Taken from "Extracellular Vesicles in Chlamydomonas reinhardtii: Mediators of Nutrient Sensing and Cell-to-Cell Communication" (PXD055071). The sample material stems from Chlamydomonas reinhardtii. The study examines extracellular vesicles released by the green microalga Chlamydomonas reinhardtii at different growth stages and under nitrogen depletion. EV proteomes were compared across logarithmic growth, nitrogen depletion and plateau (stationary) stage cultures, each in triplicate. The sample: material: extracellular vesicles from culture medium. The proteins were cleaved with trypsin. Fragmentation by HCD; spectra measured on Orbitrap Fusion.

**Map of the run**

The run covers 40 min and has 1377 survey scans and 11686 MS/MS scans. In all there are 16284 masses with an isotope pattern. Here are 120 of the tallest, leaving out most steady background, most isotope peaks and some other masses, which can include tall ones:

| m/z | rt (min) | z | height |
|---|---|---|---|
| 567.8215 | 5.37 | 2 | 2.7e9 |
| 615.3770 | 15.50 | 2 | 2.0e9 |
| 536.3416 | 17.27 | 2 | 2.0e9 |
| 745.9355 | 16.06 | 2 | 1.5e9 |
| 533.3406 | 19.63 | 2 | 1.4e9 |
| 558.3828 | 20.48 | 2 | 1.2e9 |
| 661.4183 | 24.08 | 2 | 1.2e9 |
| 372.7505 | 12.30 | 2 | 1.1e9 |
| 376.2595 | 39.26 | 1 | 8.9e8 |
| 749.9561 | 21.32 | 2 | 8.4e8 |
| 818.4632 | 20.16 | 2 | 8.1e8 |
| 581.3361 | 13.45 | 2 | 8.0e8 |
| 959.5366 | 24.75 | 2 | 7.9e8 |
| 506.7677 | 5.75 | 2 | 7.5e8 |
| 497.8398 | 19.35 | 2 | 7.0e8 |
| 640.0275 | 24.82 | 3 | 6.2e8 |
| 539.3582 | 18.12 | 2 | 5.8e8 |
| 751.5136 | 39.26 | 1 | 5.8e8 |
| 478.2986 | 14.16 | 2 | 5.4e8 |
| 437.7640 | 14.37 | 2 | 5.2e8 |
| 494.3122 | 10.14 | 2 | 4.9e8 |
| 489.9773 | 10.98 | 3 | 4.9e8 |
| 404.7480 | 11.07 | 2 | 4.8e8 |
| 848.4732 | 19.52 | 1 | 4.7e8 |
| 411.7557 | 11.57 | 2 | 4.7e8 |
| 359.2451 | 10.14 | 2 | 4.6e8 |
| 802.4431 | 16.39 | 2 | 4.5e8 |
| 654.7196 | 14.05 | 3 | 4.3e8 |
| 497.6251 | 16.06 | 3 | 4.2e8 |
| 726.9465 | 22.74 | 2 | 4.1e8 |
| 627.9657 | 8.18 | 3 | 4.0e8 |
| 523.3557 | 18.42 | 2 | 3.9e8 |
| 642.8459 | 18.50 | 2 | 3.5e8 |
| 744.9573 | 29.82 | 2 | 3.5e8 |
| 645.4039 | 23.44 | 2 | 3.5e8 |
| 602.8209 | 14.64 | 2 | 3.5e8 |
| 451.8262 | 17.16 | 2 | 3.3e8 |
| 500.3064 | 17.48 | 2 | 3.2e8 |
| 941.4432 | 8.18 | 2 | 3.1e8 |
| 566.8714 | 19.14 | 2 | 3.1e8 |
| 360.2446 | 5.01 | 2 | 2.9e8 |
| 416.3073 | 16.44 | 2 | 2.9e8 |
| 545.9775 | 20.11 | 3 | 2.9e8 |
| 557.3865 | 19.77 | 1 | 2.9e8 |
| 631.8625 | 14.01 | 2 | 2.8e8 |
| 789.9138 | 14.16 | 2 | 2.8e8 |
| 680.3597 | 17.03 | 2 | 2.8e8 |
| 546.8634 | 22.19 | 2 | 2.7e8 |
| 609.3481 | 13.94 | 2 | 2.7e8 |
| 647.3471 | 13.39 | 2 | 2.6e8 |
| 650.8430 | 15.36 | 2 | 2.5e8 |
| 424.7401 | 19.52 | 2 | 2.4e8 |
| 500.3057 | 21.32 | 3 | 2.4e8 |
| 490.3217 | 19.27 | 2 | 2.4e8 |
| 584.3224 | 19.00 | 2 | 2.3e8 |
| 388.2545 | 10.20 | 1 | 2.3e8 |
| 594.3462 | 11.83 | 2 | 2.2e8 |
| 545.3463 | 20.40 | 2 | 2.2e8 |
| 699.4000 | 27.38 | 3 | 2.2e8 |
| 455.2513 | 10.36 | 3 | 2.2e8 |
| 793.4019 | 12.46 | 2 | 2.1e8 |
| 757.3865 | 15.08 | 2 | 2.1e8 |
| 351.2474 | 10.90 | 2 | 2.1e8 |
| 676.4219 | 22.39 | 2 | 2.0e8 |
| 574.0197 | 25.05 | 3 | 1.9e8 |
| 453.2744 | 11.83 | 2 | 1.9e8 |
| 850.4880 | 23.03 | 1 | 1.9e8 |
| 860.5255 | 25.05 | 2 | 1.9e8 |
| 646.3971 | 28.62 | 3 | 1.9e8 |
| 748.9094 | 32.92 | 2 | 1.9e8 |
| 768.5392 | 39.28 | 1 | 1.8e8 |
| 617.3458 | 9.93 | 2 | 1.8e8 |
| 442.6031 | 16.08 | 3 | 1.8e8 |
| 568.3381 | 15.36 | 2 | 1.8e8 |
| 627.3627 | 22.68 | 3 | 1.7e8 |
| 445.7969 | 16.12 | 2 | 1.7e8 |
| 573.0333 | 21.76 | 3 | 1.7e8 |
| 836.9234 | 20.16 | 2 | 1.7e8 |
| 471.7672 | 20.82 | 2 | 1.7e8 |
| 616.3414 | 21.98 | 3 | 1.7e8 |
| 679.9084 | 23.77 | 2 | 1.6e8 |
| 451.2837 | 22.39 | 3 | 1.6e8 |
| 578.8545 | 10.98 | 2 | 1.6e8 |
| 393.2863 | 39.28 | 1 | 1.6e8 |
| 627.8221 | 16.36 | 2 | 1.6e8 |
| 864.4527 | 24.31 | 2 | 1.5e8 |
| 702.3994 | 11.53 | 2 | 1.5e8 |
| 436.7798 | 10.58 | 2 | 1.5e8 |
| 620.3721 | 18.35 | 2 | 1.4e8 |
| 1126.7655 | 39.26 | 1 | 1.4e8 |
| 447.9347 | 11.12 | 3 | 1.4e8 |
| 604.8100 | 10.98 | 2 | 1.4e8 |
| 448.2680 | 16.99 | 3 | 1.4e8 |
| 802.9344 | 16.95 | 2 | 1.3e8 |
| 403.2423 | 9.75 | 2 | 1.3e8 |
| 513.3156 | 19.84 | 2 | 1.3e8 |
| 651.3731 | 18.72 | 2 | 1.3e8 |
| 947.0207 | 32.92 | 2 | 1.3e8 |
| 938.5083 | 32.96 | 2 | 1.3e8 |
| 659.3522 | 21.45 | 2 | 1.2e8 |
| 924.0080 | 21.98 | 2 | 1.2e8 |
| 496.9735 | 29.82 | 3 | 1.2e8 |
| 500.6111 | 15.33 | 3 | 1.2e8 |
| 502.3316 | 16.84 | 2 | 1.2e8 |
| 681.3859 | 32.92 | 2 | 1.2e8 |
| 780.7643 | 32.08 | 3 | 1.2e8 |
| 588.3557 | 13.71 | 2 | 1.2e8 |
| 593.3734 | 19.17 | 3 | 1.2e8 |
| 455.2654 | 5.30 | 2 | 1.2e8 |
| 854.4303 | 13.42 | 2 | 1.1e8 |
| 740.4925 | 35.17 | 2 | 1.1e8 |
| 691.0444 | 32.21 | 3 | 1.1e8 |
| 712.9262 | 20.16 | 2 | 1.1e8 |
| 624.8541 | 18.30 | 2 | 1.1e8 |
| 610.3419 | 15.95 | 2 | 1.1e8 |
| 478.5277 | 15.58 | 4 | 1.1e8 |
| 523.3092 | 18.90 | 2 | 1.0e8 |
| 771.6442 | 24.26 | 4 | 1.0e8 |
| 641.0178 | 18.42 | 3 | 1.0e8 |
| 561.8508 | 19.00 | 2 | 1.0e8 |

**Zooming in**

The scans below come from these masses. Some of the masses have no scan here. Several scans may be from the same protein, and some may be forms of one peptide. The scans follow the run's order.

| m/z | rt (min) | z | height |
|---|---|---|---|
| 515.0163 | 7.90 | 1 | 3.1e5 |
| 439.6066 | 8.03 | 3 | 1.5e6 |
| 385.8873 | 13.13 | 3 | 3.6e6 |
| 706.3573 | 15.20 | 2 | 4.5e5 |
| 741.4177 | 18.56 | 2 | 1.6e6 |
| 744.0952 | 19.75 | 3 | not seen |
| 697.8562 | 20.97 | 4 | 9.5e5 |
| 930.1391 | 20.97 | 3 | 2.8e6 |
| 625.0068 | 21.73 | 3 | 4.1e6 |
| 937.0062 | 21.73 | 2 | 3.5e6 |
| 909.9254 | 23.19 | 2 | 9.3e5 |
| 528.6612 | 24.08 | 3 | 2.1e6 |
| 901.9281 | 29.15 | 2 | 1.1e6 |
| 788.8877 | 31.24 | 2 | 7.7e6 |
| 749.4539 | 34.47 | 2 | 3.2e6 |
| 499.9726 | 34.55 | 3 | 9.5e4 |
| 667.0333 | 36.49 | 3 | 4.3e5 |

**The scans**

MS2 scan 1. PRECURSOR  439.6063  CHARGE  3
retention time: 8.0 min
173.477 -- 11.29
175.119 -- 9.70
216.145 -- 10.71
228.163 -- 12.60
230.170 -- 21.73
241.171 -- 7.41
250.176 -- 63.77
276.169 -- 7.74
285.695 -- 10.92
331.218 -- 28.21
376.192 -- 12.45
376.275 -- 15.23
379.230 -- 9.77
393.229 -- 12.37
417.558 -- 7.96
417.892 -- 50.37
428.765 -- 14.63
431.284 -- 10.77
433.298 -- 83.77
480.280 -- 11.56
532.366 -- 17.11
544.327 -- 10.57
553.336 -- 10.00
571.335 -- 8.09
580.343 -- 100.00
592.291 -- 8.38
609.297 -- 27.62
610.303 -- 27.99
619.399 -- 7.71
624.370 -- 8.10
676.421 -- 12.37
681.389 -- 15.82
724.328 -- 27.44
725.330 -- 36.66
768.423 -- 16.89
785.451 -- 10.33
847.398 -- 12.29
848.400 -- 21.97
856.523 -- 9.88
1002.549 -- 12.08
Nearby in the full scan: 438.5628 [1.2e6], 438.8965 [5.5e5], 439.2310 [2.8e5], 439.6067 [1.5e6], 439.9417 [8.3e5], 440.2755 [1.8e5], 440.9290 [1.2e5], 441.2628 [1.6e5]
Assigned peaks: y1 +K(+229.16) = 376.275 | y2 +G = 433.298 | y3 +V = 532.366 | y4 +S = 619.399 | y5 +G = 676.421 | b6 = 785.451 | b6²⁺ = 393.229 | b3-NH3 = 553.336 | b4-NH3 = 624.370 | b5-NH3 = 681.389 | b6-NH3 = 768.423 | tag ion = 230.170
Peptide: (+229.16)-RPSAGSVGK(+229.16), 0.99

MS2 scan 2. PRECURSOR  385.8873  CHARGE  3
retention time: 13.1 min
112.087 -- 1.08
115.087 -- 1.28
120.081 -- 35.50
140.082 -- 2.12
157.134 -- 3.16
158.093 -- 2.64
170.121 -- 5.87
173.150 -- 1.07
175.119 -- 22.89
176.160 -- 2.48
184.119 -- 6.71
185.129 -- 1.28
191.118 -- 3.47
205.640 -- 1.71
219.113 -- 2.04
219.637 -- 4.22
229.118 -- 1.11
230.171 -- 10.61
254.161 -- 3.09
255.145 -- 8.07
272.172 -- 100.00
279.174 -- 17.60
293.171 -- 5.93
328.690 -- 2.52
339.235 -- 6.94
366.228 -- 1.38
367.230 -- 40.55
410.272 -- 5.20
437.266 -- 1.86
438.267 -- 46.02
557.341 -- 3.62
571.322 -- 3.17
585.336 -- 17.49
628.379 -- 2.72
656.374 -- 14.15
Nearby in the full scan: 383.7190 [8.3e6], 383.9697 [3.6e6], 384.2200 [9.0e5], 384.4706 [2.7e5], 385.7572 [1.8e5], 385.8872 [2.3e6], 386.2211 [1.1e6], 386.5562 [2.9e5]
Assigned peaks: y1 +R = 175.119 | y2 +P = 272.172 | y5 +AID = 571.322 | b1 +(+229.16)-H = 367.230 | b1²⁺ = 184.119 | b2 +A = 438.267 | b2²⁺ = 219.637 | b3 +F = 585.336 | b3²⁺ = 293.171 | b4 +A = 656.374 | b4²⁺ = 328.690 | y1-NH3 = 158.093 | y2-H2O = 254.161 | y2-NH3 = 255.145 | a1 = 339.235 | a2 = 410.272 | a3 = 557.341 | a4 = 628.379 | int. AI-CO = 157.134 | int. AI = 185.129 | int. AF-CO = 191.118 | int. AF = 219.113 | int. ID = 229.118 | imm(R-NH3) = 112.087 | imm(F) = 120.081 | tag ion = 230.171
Peptide: (+229.16)-HAFAIDPR, 0.99

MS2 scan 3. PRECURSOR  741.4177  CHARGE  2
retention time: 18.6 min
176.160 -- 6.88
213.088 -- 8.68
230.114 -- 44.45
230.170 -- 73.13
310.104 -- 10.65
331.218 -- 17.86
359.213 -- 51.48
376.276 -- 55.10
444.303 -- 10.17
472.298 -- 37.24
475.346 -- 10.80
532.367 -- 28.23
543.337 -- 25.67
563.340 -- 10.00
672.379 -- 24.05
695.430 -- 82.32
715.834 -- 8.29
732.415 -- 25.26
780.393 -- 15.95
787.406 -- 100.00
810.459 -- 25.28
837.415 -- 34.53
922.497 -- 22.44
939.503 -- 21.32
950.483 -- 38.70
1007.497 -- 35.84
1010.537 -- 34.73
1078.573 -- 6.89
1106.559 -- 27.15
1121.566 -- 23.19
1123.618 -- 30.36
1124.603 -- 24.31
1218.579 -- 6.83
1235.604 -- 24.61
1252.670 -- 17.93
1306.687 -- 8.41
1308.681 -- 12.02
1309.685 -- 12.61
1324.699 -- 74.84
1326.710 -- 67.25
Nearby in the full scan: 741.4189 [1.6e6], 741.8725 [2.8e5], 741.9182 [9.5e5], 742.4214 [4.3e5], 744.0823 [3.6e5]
Assigned peaks: y1 +K(+229.16) = 376.276 | y2 +V = 475.346 | y3 +G = 532.367 | y4 +Y = 695.430 | y5 +D = 810.459 | y6 +E = 939.503 | y7 +A = 1010.537 | y8 +L = 1123.618 | b1 +(+229.16)-E = 359.213 | b2 +L = 472.298 | b3 +A = 543.337 | b4 +E = 672.379 | b5 +D = 787.406 | b7 +YG = 1007.497 | b8 +V = 1106.559 | a1 = 331.218 | a2 = 444.303 | a8 = 1078.573 | precursor-H2O²⁺ = 732.415 | tag ion = 230.170
Peptide: (+229.16)-ELAEDYGVK(+229.16), 0.99

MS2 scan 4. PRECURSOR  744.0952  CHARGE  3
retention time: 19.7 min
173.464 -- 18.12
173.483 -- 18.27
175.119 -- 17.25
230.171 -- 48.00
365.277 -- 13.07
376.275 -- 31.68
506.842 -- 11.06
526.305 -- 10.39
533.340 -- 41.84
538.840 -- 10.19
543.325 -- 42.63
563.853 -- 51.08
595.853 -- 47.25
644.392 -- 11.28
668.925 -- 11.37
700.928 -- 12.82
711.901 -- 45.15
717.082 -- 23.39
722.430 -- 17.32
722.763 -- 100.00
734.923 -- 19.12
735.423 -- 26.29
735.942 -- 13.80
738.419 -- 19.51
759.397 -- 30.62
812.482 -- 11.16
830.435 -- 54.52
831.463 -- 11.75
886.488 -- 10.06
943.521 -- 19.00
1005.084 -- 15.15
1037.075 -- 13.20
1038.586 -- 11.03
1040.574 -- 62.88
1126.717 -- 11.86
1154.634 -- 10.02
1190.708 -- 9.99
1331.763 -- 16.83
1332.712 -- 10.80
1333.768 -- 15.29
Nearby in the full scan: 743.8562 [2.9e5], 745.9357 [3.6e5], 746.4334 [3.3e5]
Assigned peaks: y1 +R = 175.119 | y5 = 543.325 | y7 +SE = 759.397 | y8 +A = 830.435 | y9 +L = 943.521 | y10 +P = 1040.574 | y11 +N = 1154.634 | b6²⁺ = 538.840 | b7 +N = 1190.708 | b7²⁺ = 595.853 | b9²⁺ +PL = 700.928 | y5-NH3 = 526.305 | precursor-CH4SO³⁺ = 722.763 | precursor-NH3³⁺ = 738.419 | tag ion = 230.171
Peptide: (+229.16)-K(+229.16)M(+15.99)IGATNPLASEPGTIR, 0.90

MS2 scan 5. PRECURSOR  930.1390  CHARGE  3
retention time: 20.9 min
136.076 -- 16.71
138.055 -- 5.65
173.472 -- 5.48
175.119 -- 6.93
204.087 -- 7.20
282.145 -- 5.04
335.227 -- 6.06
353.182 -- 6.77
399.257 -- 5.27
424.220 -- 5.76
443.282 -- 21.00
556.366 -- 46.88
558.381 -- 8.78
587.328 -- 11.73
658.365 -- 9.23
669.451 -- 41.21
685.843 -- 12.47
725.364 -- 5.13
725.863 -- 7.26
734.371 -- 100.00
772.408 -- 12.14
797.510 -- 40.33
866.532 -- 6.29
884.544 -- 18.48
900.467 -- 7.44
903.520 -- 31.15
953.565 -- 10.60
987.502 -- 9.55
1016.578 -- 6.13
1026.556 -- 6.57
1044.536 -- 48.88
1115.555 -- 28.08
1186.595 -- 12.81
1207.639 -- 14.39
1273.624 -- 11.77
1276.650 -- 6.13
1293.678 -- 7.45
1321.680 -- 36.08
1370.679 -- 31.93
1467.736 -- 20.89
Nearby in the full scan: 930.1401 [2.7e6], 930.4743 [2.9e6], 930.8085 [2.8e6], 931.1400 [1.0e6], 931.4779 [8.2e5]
Assigned peaks: y1 +R = 175.119 | y6 = 587.328 | y7 +A = 658.365 | y8 +N = 772.408 | y9 +Q = 900.467 | y10 +S = 987.502 | y12 +AG = 1115.555 | y13 +A = 1186.595 | y14 +S = 1273.624 | y15 +P = 1370.679 | y15²⁺ = 685.843 | y16 +P = 1467.736 | y16²⁺ = 734.371 | b2 +(+229.16)-NV = 443.282 | b3 +I = 556.366 | b4 +L = 669.451 | b5 +Q = 797.510 | b6 +S = 884.544 | b8 +C(+57.02)Y = 1207.639 | b9 +N = 1321.680 | y16-H2O²⁺ = 725.364 | y16-NH3²⁺ = 725.863 | b6-H2O = 866.532 | b7-H2O = 1026.556 | a9 = 1293.678 | int. PPS = 282.145 | int. PPSA = 353.182 | int. PPSAA = 424.220 | imm(Y) = 136.076
Peptide: (+229.16)-NVILQSC(+57.02)YNPPSAAGSQNAGANAVR, 0.99

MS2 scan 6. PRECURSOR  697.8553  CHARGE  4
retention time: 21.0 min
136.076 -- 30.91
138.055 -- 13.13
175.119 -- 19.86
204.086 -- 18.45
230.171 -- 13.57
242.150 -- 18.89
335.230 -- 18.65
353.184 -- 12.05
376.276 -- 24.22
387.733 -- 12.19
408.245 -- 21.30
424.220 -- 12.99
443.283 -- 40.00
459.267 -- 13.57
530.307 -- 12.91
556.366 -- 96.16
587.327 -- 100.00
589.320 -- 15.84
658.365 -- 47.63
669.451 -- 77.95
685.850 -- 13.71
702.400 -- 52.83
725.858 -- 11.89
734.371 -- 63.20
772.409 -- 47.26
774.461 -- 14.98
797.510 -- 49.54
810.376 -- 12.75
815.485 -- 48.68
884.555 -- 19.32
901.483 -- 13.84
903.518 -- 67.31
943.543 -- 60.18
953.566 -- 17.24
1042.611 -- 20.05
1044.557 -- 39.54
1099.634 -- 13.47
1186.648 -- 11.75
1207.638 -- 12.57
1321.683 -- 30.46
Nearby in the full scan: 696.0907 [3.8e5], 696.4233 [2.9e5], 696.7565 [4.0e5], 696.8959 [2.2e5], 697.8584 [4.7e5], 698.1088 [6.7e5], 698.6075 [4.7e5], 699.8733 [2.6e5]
The same neutral mass as scan 5, in a different charge state and at about the same time. Shared peaks include that scan's b8, b9, y1, y6, y7, y8, y15²⁺ and y16²⁺.
Assigned peaks: y1 +R = 175.119 | y4 +NAV = 459.267 | y5 +A = 530.307 | y6 +G = 587.327 | y7 +A = 658.365 | y8 +N = 772.409 | y15²⁺ = 685.850 | y16²⁺ +P = 734.371 | b2 +(+229.16)-NV = 443.283 | b3 +I = 556.366 | b4 +L = 669.451 | b5 +Q = 797.510 | b8 +SC(+57.02)Y = 1207.638 | b9 +N = 1321.683 | y16-NH3²⁺ = 725.858 | int. LQ = 242.150 | int. PPSA = 353.184 | int. PPSAA = 424.220 | imm(Y) = 136.076 | tag ion = 230.171
Peptide: (+229.16)-NVILQSC(+57.02)YNPPSAAGSQNAGANAVR, 0.99

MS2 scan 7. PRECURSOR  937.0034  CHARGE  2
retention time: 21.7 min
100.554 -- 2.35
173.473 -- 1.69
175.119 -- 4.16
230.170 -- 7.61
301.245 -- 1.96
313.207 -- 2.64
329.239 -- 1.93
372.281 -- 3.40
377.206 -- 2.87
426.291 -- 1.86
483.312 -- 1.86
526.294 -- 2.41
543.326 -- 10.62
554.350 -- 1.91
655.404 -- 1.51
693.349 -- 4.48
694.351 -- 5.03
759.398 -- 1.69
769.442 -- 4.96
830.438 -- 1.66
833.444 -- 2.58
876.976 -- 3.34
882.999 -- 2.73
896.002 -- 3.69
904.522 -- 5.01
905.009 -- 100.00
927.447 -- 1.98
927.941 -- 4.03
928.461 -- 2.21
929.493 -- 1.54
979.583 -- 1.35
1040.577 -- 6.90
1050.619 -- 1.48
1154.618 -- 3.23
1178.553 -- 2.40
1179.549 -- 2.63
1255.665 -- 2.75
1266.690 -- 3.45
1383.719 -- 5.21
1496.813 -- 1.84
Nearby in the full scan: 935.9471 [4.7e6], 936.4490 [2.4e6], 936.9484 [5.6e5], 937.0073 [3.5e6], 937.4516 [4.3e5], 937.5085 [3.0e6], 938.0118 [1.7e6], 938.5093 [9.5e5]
Against scan 4, the neutral mass is about 357.27 Da lighter. Recurring here: that scan's y1, y5, y7, y8, y10 and y11. Moved by the same mass: scan 4's b7 to 833.444 (b6 here).
Assigned peaks: y1 +R = 175.119 | y5 = 543.326 | y7 +SE = 759.398 | y8 +A = 830.438 | y10 +PL = 1040.577 | y11 +N = 1154.618 | y12 +T = 1255.665 | y14 +GA = 1383.719 | y15 +I = 1496.813 | b1 +(+229.16)-M(+15.99) = 377.206 | b6 = 833.444 | y5-NH3 = 526.294 | b2-CH4SO = 426.291 | b3-CH4SO = 483.312 | b4-CH4SO = 554.350 | b6-CH4SO = 769.442 | b8-CH4SO = 979.583 | b9-CH4SO = 1050.619 | b11-CH4SO = 1266.690 | precursor-CH4SO²⁺ = 905.009 | tag ion = 230.170
Peptide: (+229.16)-M(+15.99)IGATNPLASEPGTIR, 0.99

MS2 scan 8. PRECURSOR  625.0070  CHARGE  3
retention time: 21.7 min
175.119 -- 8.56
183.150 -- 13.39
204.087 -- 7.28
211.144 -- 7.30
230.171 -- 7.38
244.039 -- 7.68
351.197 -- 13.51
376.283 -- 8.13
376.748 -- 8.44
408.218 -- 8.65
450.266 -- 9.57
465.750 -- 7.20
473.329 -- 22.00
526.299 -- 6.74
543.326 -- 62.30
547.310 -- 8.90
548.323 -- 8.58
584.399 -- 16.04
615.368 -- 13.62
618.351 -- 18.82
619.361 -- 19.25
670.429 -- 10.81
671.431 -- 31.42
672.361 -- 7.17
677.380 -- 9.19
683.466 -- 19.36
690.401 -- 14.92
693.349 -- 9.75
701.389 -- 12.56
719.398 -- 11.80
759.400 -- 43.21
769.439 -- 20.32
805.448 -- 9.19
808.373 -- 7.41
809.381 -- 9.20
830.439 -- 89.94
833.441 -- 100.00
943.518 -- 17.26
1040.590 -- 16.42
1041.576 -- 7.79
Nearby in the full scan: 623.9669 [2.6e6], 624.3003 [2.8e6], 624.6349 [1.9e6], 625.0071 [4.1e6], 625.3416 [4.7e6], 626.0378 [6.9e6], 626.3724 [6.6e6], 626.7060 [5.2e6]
Same neutral mass as scan 7, in a different charge state and at about the same time. The peaks in common include scan 7's b6, y1, y5, y7, y8 and y10.
Assigned peaks: y1 +R = 175.119 | y5 = 543.326 | y6 +E = 672.361 | y7 +S = 759.400 | y8 +A = 830.439 | y9 +L = 943.518 | y10 +P = 1040.590 | b3 +(+229.16)-M(+15.99)IG = 547.310 | b4 +A = 618.351 | b5 +T = 719.398 | b6 +N = 833.441 | y5-NH3 = 526.299 | b5-H2O = 701.389 | b6-CH4SO = 769.439 | a6 = 805.448 | int. PL-CO = 183.150 | int. PL = 211.144 | tag ion = 230.171
Peptide: (+229.16)-M(+15.99)IGATNPLASEPGTIR, 0.99

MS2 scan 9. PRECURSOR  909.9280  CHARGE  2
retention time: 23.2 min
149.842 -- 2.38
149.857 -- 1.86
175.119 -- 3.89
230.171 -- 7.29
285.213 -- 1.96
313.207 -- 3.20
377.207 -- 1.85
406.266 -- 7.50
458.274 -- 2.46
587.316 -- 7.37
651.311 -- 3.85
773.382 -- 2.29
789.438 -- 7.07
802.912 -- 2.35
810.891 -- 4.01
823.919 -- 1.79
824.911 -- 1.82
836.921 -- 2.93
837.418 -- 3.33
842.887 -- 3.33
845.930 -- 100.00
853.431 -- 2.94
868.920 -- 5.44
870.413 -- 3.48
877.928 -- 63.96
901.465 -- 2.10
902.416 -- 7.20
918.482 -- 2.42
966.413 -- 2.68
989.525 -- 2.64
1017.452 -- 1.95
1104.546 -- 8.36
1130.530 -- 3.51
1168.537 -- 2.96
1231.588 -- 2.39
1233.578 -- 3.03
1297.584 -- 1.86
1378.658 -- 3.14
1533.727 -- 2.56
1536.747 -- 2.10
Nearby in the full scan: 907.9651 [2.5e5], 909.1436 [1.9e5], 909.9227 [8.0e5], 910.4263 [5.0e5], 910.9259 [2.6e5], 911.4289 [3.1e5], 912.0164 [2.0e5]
Assigned peaks: y1 +R = 175.119 | y5 = 651.311 | y8 +EAD = 966.413 | b1 +(+229.16)-M(+15.99) = 377.207 | b5 = 853.431 | b8 +EAD = 1168.537 | b9 +E = 1297.584 | y4-CH4SO = 458.274 | y5-CH4SO = 587.316 | y7-CH4SO = 773.382 | y8-CH4SO = 902.416 | y9-CH4SO = 1017.452 | y10-CH4SO = 1130.530 | b5-CH4SO = 789.438 | b8-CH4SO = 1104.546 | b9-CH4SO = 1233.578 | precursor-CH4SO²⁺ = 877.928 | tag ion = 230.171
Peptide: (+229.16)-M(+15.99)FTLDEADEM(+15.99)LSR, 0.90

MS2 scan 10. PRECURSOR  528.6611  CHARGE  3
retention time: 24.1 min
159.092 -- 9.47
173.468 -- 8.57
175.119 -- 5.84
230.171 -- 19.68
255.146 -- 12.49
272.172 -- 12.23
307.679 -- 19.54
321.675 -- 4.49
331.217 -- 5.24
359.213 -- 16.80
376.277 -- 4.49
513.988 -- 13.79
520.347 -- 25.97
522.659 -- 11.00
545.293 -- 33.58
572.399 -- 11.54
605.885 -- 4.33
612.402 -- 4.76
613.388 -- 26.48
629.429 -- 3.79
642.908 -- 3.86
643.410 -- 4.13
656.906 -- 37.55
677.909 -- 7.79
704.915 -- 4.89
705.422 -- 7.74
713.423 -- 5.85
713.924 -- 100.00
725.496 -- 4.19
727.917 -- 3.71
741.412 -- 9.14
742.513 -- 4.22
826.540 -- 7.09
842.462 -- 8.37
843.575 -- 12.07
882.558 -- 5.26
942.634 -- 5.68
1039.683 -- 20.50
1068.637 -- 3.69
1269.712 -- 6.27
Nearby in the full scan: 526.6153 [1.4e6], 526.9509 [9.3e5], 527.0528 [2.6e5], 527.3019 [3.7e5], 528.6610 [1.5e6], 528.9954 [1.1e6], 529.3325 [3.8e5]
Assigned peaks: y1 +R = 175.119 | y2 +P = 272.172 | y3 +K(+229.16) = 629.429 | y4 +L = 742.513 | y6 +VT = 942.634 | y7 +P = 1039.683 | y7²⁺ = 520.347 | y8²⁺ +W = 613.388 | b1 +(+229.16)-E = 359.213 | b2 +W = 545.293 | b4 +PV = 741.412 | b5 +T = 842.462 | b7²⁺ +LK(+229.16) = 656.906 | y2-NH3 = 255.146 | y3-NH3 = 612.402 | y5-NH3 = 826.540 | a1 = 331.217 | a4 = 713.423 | precursor-H2O³⁺ = 522.659 | int. TLK(+229.16) = 572.399 | imm(W) = 159.092 | tag ion = 230.171
Peptide: (+229.16)-EWPVTLK(+229.16)PR, 0.99

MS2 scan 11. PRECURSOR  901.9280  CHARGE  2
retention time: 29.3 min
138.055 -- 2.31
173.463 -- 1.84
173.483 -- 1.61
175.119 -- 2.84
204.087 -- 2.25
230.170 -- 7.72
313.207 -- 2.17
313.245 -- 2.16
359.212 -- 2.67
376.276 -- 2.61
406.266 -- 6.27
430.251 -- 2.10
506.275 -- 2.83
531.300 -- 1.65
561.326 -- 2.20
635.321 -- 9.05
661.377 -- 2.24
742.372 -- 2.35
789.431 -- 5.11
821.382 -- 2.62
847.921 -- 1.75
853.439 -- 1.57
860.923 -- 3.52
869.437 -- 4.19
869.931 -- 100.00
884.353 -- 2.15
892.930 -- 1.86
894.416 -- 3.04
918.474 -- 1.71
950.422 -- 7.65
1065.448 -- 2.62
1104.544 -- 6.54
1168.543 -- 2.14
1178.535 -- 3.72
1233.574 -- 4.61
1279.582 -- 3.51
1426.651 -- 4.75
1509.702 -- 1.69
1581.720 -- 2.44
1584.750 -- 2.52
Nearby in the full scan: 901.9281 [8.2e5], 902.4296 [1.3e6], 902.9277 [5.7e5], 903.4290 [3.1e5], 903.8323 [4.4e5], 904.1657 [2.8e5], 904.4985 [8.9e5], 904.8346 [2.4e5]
Compared with scan 9, this peptide measures about 16.00 Da lighter. Shared peaks include scan 9's b5, b8 and y1. Moved by the same mass: that scan's y5 to 635.321, y8 to 950.422.
Assigned peaks: y1 +R = 175.119 | y4 +MLS = 506.275 | y5 +E = 635.321 | y7 +AD = 821.382 | y8 +E = 950.422 | y9 +D = 1065.448 | y10 +L = 1178.535 | y11 +T = 1279.582 | y12 +F = 1426.651 | b5 = 853.439 | b8 +EAD = 1168.543 | b3-CH4SO = 561.326 | b5-CH4SO = 789.431 | b6-CH4SO = 918.474 | b8-CH4SO = 1104.544 | precursor-CH4SO²⁺ = 869.931 | precursor-H2O²⁺ = 892.930 | tag ion = 230.170
Peptide: (+229.16)-M(+15.99)FTLDEADEMLSR, 0.99

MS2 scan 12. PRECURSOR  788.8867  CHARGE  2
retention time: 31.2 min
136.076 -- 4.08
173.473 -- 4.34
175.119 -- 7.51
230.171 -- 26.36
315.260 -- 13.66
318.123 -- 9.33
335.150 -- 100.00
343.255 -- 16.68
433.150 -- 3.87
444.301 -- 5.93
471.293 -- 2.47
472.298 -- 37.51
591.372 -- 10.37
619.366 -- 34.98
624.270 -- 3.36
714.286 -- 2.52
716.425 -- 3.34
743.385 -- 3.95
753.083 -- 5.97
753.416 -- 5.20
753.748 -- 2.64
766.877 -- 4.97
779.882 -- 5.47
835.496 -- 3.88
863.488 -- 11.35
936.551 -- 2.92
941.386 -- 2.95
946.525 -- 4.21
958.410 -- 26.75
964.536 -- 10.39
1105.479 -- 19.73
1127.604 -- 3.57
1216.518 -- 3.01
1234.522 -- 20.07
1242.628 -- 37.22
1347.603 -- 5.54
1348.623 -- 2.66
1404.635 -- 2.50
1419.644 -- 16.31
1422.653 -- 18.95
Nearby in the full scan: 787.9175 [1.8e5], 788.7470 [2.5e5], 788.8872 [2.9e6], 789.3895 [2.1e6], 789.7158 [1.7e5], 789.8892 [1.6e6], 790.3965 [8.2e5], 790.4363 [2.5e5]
Assigned peaks: y1 +R = 175.119 | y2 +C(+57.02) = 335.150 | y5 +TYD = 714.286 | y7 +PF = 958.410 | y8 +F = 1105.479 | y9 +E = 1234.522 | b1 +(+229.16)-I = 343.255 | b2 +E = 472.298 | b3 +F = 619.366 | b4 +P = 716.425 | b5 +F = 863.488 | b6 +T = 964.536 | b7 +Y = 1127.604 | b8 +D = 1242.628 | y2-NH3 = 318.123 | y3-NH3 = 433.150 | y7-NH3 = 941.386 | y9-H2O = 1216.518 | b6-H2O = 946.525 | a1 = 315.260 | a2 = 444.301 | a3 = 591.372 | a5 = 835.496 | precursor-H2O²⁺ = 779.882 | int. PFTYD = 624.270 | imm(Y) = 136.076 | tag ion = 230.171
Peptide: (+229.16)-IEFPFTYDC(+57.02)R, 0.99

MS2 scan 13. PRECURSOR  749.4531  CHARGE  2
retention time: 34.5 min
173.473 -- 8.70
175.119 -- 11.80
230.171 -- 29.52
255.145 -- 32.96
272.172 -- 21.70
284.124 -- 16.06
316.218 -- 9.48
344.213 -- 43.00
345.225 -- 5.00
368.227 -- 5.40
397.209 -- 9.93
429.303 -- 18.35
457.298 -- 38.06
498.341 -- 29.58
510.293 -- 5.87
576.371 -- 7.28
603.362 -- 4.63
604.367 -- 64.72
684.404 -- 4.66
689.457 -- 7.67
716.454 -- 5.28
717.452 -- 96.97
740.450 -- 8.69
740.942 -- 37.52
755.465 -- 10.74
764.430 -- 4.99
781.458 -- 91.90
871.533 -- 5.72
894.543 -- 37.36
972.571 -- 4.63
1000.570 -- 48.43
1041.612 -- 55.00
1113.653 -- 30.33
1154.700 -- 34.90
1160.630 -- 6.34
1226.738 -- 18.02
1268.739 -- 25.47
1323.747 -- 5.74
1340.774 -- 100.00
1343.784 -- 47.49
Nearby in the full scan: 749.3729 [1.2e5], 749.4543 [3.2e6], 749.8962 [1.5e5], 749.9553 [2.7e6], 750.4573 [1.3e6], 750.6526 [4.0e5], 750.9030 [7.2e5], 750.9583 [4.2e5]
Assigned peaks: y1 +R = 175.119 | y2 +P = 272.172 | y4 +LL = 498.341 | y6 +GE = 684.404 | y7 +P = 781.458 | y8 +L = 894.543 | y9 +F = 1041.612 | y10 +L = 1154.700 | b1 +(+229.16)-N = 344.213 | b2 +L = 457.298 | b3 +F = 604.367 | b4 +L = 717.452 | b6 +PG = 871.533 | b7 +E = 1000.570 | b8 +L = 1113.653 | b9 +L = 1226.738 | y2-NH3 = 255.145 | y3-NH3 = 368.227 | y7-NH3 = 764.430 | a1 = 316.218 | a2 = 429.303 | a3 = 576.371 | a4 = 689.457 | a7 = 972.571 | precursor-H2O²⁺ = 740.450 | precursor-NH3²⁺ = 740.942 | int. PGE = 284.124 | int. LPGE = 397.209 | int. PGELL = 510.293 | tag ion = 230.171
Peptide: (+229.16)-NLFLPGELLPR, 0.99

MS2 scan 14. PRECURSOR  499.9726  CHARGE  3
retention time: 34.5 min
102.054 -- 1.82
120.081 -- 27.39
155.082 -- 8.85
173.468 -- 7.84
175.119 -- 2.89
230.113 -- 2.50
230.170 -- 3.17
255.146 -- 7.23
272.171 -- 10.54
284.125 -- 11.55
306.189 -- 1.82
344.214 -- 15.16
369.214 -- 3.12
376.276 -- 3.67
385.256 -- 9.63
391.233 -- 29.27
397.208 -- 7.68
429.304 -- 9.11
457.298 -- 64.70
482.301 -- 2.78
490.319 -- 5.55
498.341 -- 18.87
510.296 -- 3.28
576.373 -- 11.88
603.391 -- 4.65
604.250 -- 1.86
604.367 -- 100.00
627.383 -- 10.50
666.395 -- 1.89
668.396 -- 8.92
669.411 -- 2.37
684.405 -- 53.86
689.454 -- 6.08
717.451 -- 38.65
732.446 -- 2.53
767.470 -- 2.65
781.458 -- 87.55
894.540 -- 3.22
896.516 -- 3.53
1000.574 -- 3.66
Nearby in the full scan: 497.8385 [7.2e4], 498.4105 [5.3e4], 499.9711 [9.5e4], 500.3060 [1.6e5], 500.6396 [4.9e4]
The same neutral mass as scan 13, at another charge and at about the same time. Recurring here: that scan's b4, b7, y1, y2, y4, y6, y7 and y8.
Assigned peaks: y1 +R = 175.119 | y2 +P = 272.171 | y3 +L = 385.256 | y4 +L = 498.341 | y5 +E = 627.383 | y6 +G = 684.405 | y7 +P = 781.458 | y7²⁺ = 391.233 | y8 +L = 894.540 | b1 +(+229.16)-N = 344.214 | b2 +L = 457.298 | b3 +F = 604.367 | b4 +L = 717.451 | b7 +PGE = 1000.574 | y2-NH3 = 255.146 | y6-H2O = 666.395 | a2 = 429.304 | a3 = 576.373 | a4 = 689.454 | int. PG = 155.082 | int. PGE = 284.125 | int. LPGE = 397.208 | int. PGELL = 510.296 | imm(E) = 102.054 | imm(F) = 120.081 | tag ion = 230.170
Peptide: (+229.16)-NLFLPGELLPR, 0.99

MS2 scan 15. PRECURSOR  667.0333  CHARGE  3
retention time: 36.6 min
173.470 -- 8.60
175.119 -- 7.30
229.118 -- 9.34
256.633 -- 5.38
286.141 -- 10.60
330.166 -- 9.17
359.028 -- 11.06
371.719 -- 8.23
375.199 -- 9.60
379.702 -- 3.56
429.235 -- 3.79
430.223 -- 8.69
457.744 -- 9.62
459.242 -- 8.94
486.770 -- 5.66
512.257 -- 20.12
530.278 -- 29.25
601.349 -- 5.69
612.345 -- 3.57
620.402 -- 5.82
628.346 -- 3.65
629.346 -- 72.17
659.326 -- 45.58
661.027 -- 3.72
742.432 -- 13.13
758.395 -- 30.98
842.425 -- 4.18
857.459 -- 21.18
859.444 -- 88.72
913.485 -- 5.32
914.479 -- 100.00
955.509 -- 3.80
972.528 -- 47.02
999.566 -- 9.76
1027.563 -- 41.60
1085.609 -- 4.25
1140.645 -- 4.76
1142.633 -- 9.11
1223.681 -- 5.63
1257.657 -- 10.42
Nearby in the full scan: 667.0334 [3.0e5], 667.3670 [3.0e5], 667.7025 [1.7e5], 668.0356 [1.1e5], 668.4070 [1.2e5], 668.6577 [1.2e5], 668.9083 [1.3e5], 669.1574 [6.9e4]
Assigned peaks: y1 +R = 175.119 | y3 +AE = 375.199 | y4 +H = 512.257 | y4²⁺ = 256.633 | y5 +F = 659.326 | y5²⁺ = 330.166 | y6 +V = 758.395 | y6²⁺ = 379.702 | y7 +T = 859.444 | y7²⁺ = 430.223 | y8 +L = 972.528 | y8²⁺ = 486.770 | y9 +L = 1085.609 | y10 +G = 1142.633 | y11 +D = 1257.657 | b2 +(+229.16)-ND = 459.242 | b3 +A = 530.278 | b4 +V = 629.346 | b5 +L = 742.432 | b6 +D = 857.459 | b7 +G = 914.479 | b8 +L = 1027.563 | b9 +L = 1140.645 | y8-NH3 = 955.509 | b10-H2O = 1223.681 | a4 = 601.349 | a8 = 999.566 | precursor-H2O³⁺ = 661.027 | int. LD = 229.118 | int. DAV = 286.141
Peptide: (+229.16)-NDAVLDGLLTVFHAER, 0.99

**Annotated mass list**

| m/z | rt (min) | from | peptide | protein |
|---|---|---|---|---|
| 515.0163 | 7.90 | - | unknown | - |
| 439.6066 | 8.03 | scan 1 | (+229.16)-RPSAGSVGK(+229.16) | Argonaute-like protein (A0A2K3CW87) |
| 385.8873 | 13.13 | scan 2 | (+229.16)-HAFAIDPR | Argonaute-like protein (A0A2K3CW87) |
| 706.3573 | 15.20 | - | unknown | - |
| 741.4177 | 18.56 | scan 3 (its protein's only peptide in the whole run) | (+229.16)-ELAEDYGVK(+229.16) | Eukaryotic translation initiation factor 5B (A0A2K3E0D8) (rests on one peptide) |
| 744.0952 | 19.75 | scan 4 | (+229.16)-K(+229.16)M(+15.99)IGATNPLASEPGTIR | Nucleoside diphosphate kinase (A8J9H8) |
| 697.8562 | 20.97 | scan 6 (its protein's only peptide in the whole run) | (+229.16)-NVILQSC(+57.02)YNPPSAAGSQNAGANAVR | FAS1 domain-containing protein (A0A2K3DDB9) (rests on one peptide) |
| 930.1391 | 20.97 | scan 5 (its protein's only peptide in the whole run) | (+229.16)-NVILQSC(+57.02)YNPPSAAGSQNAGANAVR | FAS1 domain-containing protein (A0A2K3DDB9) (rests on one peptide) |
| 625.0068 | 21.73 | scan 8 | (+229.16)-M(+15.99)IGATNPLASEPGTIR | Nucleoside diphosphate kinase (A8J9H8) |
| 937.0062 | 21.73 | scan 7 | (+229.16)-M(+15.99)IGATNPLASEPGTIR | Nucleoside diphosphate kinase (A8J9H8) |
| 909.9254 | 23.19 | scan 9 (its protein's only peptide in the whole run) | (+229.16)-M(+15.99)FTLDEADEM(+15.99)LSR | RNA helicase (A0A2K3DQS2) (rests on one peptide) |
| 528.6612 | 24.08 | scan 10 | (+229.16)-EWPVTLK(+229.16)PR | Argonaute-like protein (A0A2K3CW87) |
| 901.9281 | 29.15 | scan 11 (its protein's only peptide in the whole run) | (+229.16)-M(+15.99)FTLDEADEMLSR | RNA helicase (A0A2K3DQS2) (rests on one peptide) |
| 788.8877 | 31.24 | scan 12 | (+229.16)-IEFPFTYDC(+57.02)R | Pherophorin domain-containing protein (A0A2K3E1Q2) |
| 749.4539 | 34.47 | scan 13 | (+229.16)-NLFLPGELLPR | Argonaute-like protein (A0A2K3CW87) |
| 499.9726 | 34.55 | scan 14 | (+229.16)-NLFLPGELLPR | Argonaute-like protein (A0A2K3CW87) |
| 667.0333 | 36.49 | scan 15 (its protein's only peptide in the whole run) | (+229.16)-NDAVLDGLLTVFHAER | Pyruvate kinase (A0A2K3DPM5) (rests on one peptide) |

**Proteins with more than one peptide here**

- Scans 1, 2, 10, 13 and 14: 4 peptides of Argonaute-like protein (CHLRE_16g689647v5, A0A2K3CW87). These scans cover residues 125-133, 246-256, 260-268 and 319-326 of its 1053 residues.
- Scans 4, 7 and 8: 2 peptides of Nucleoside diphosphate kinase (CHLRE_16g650550v5, A8J9H8). These scans cover residues 88-104 of its 150 residues.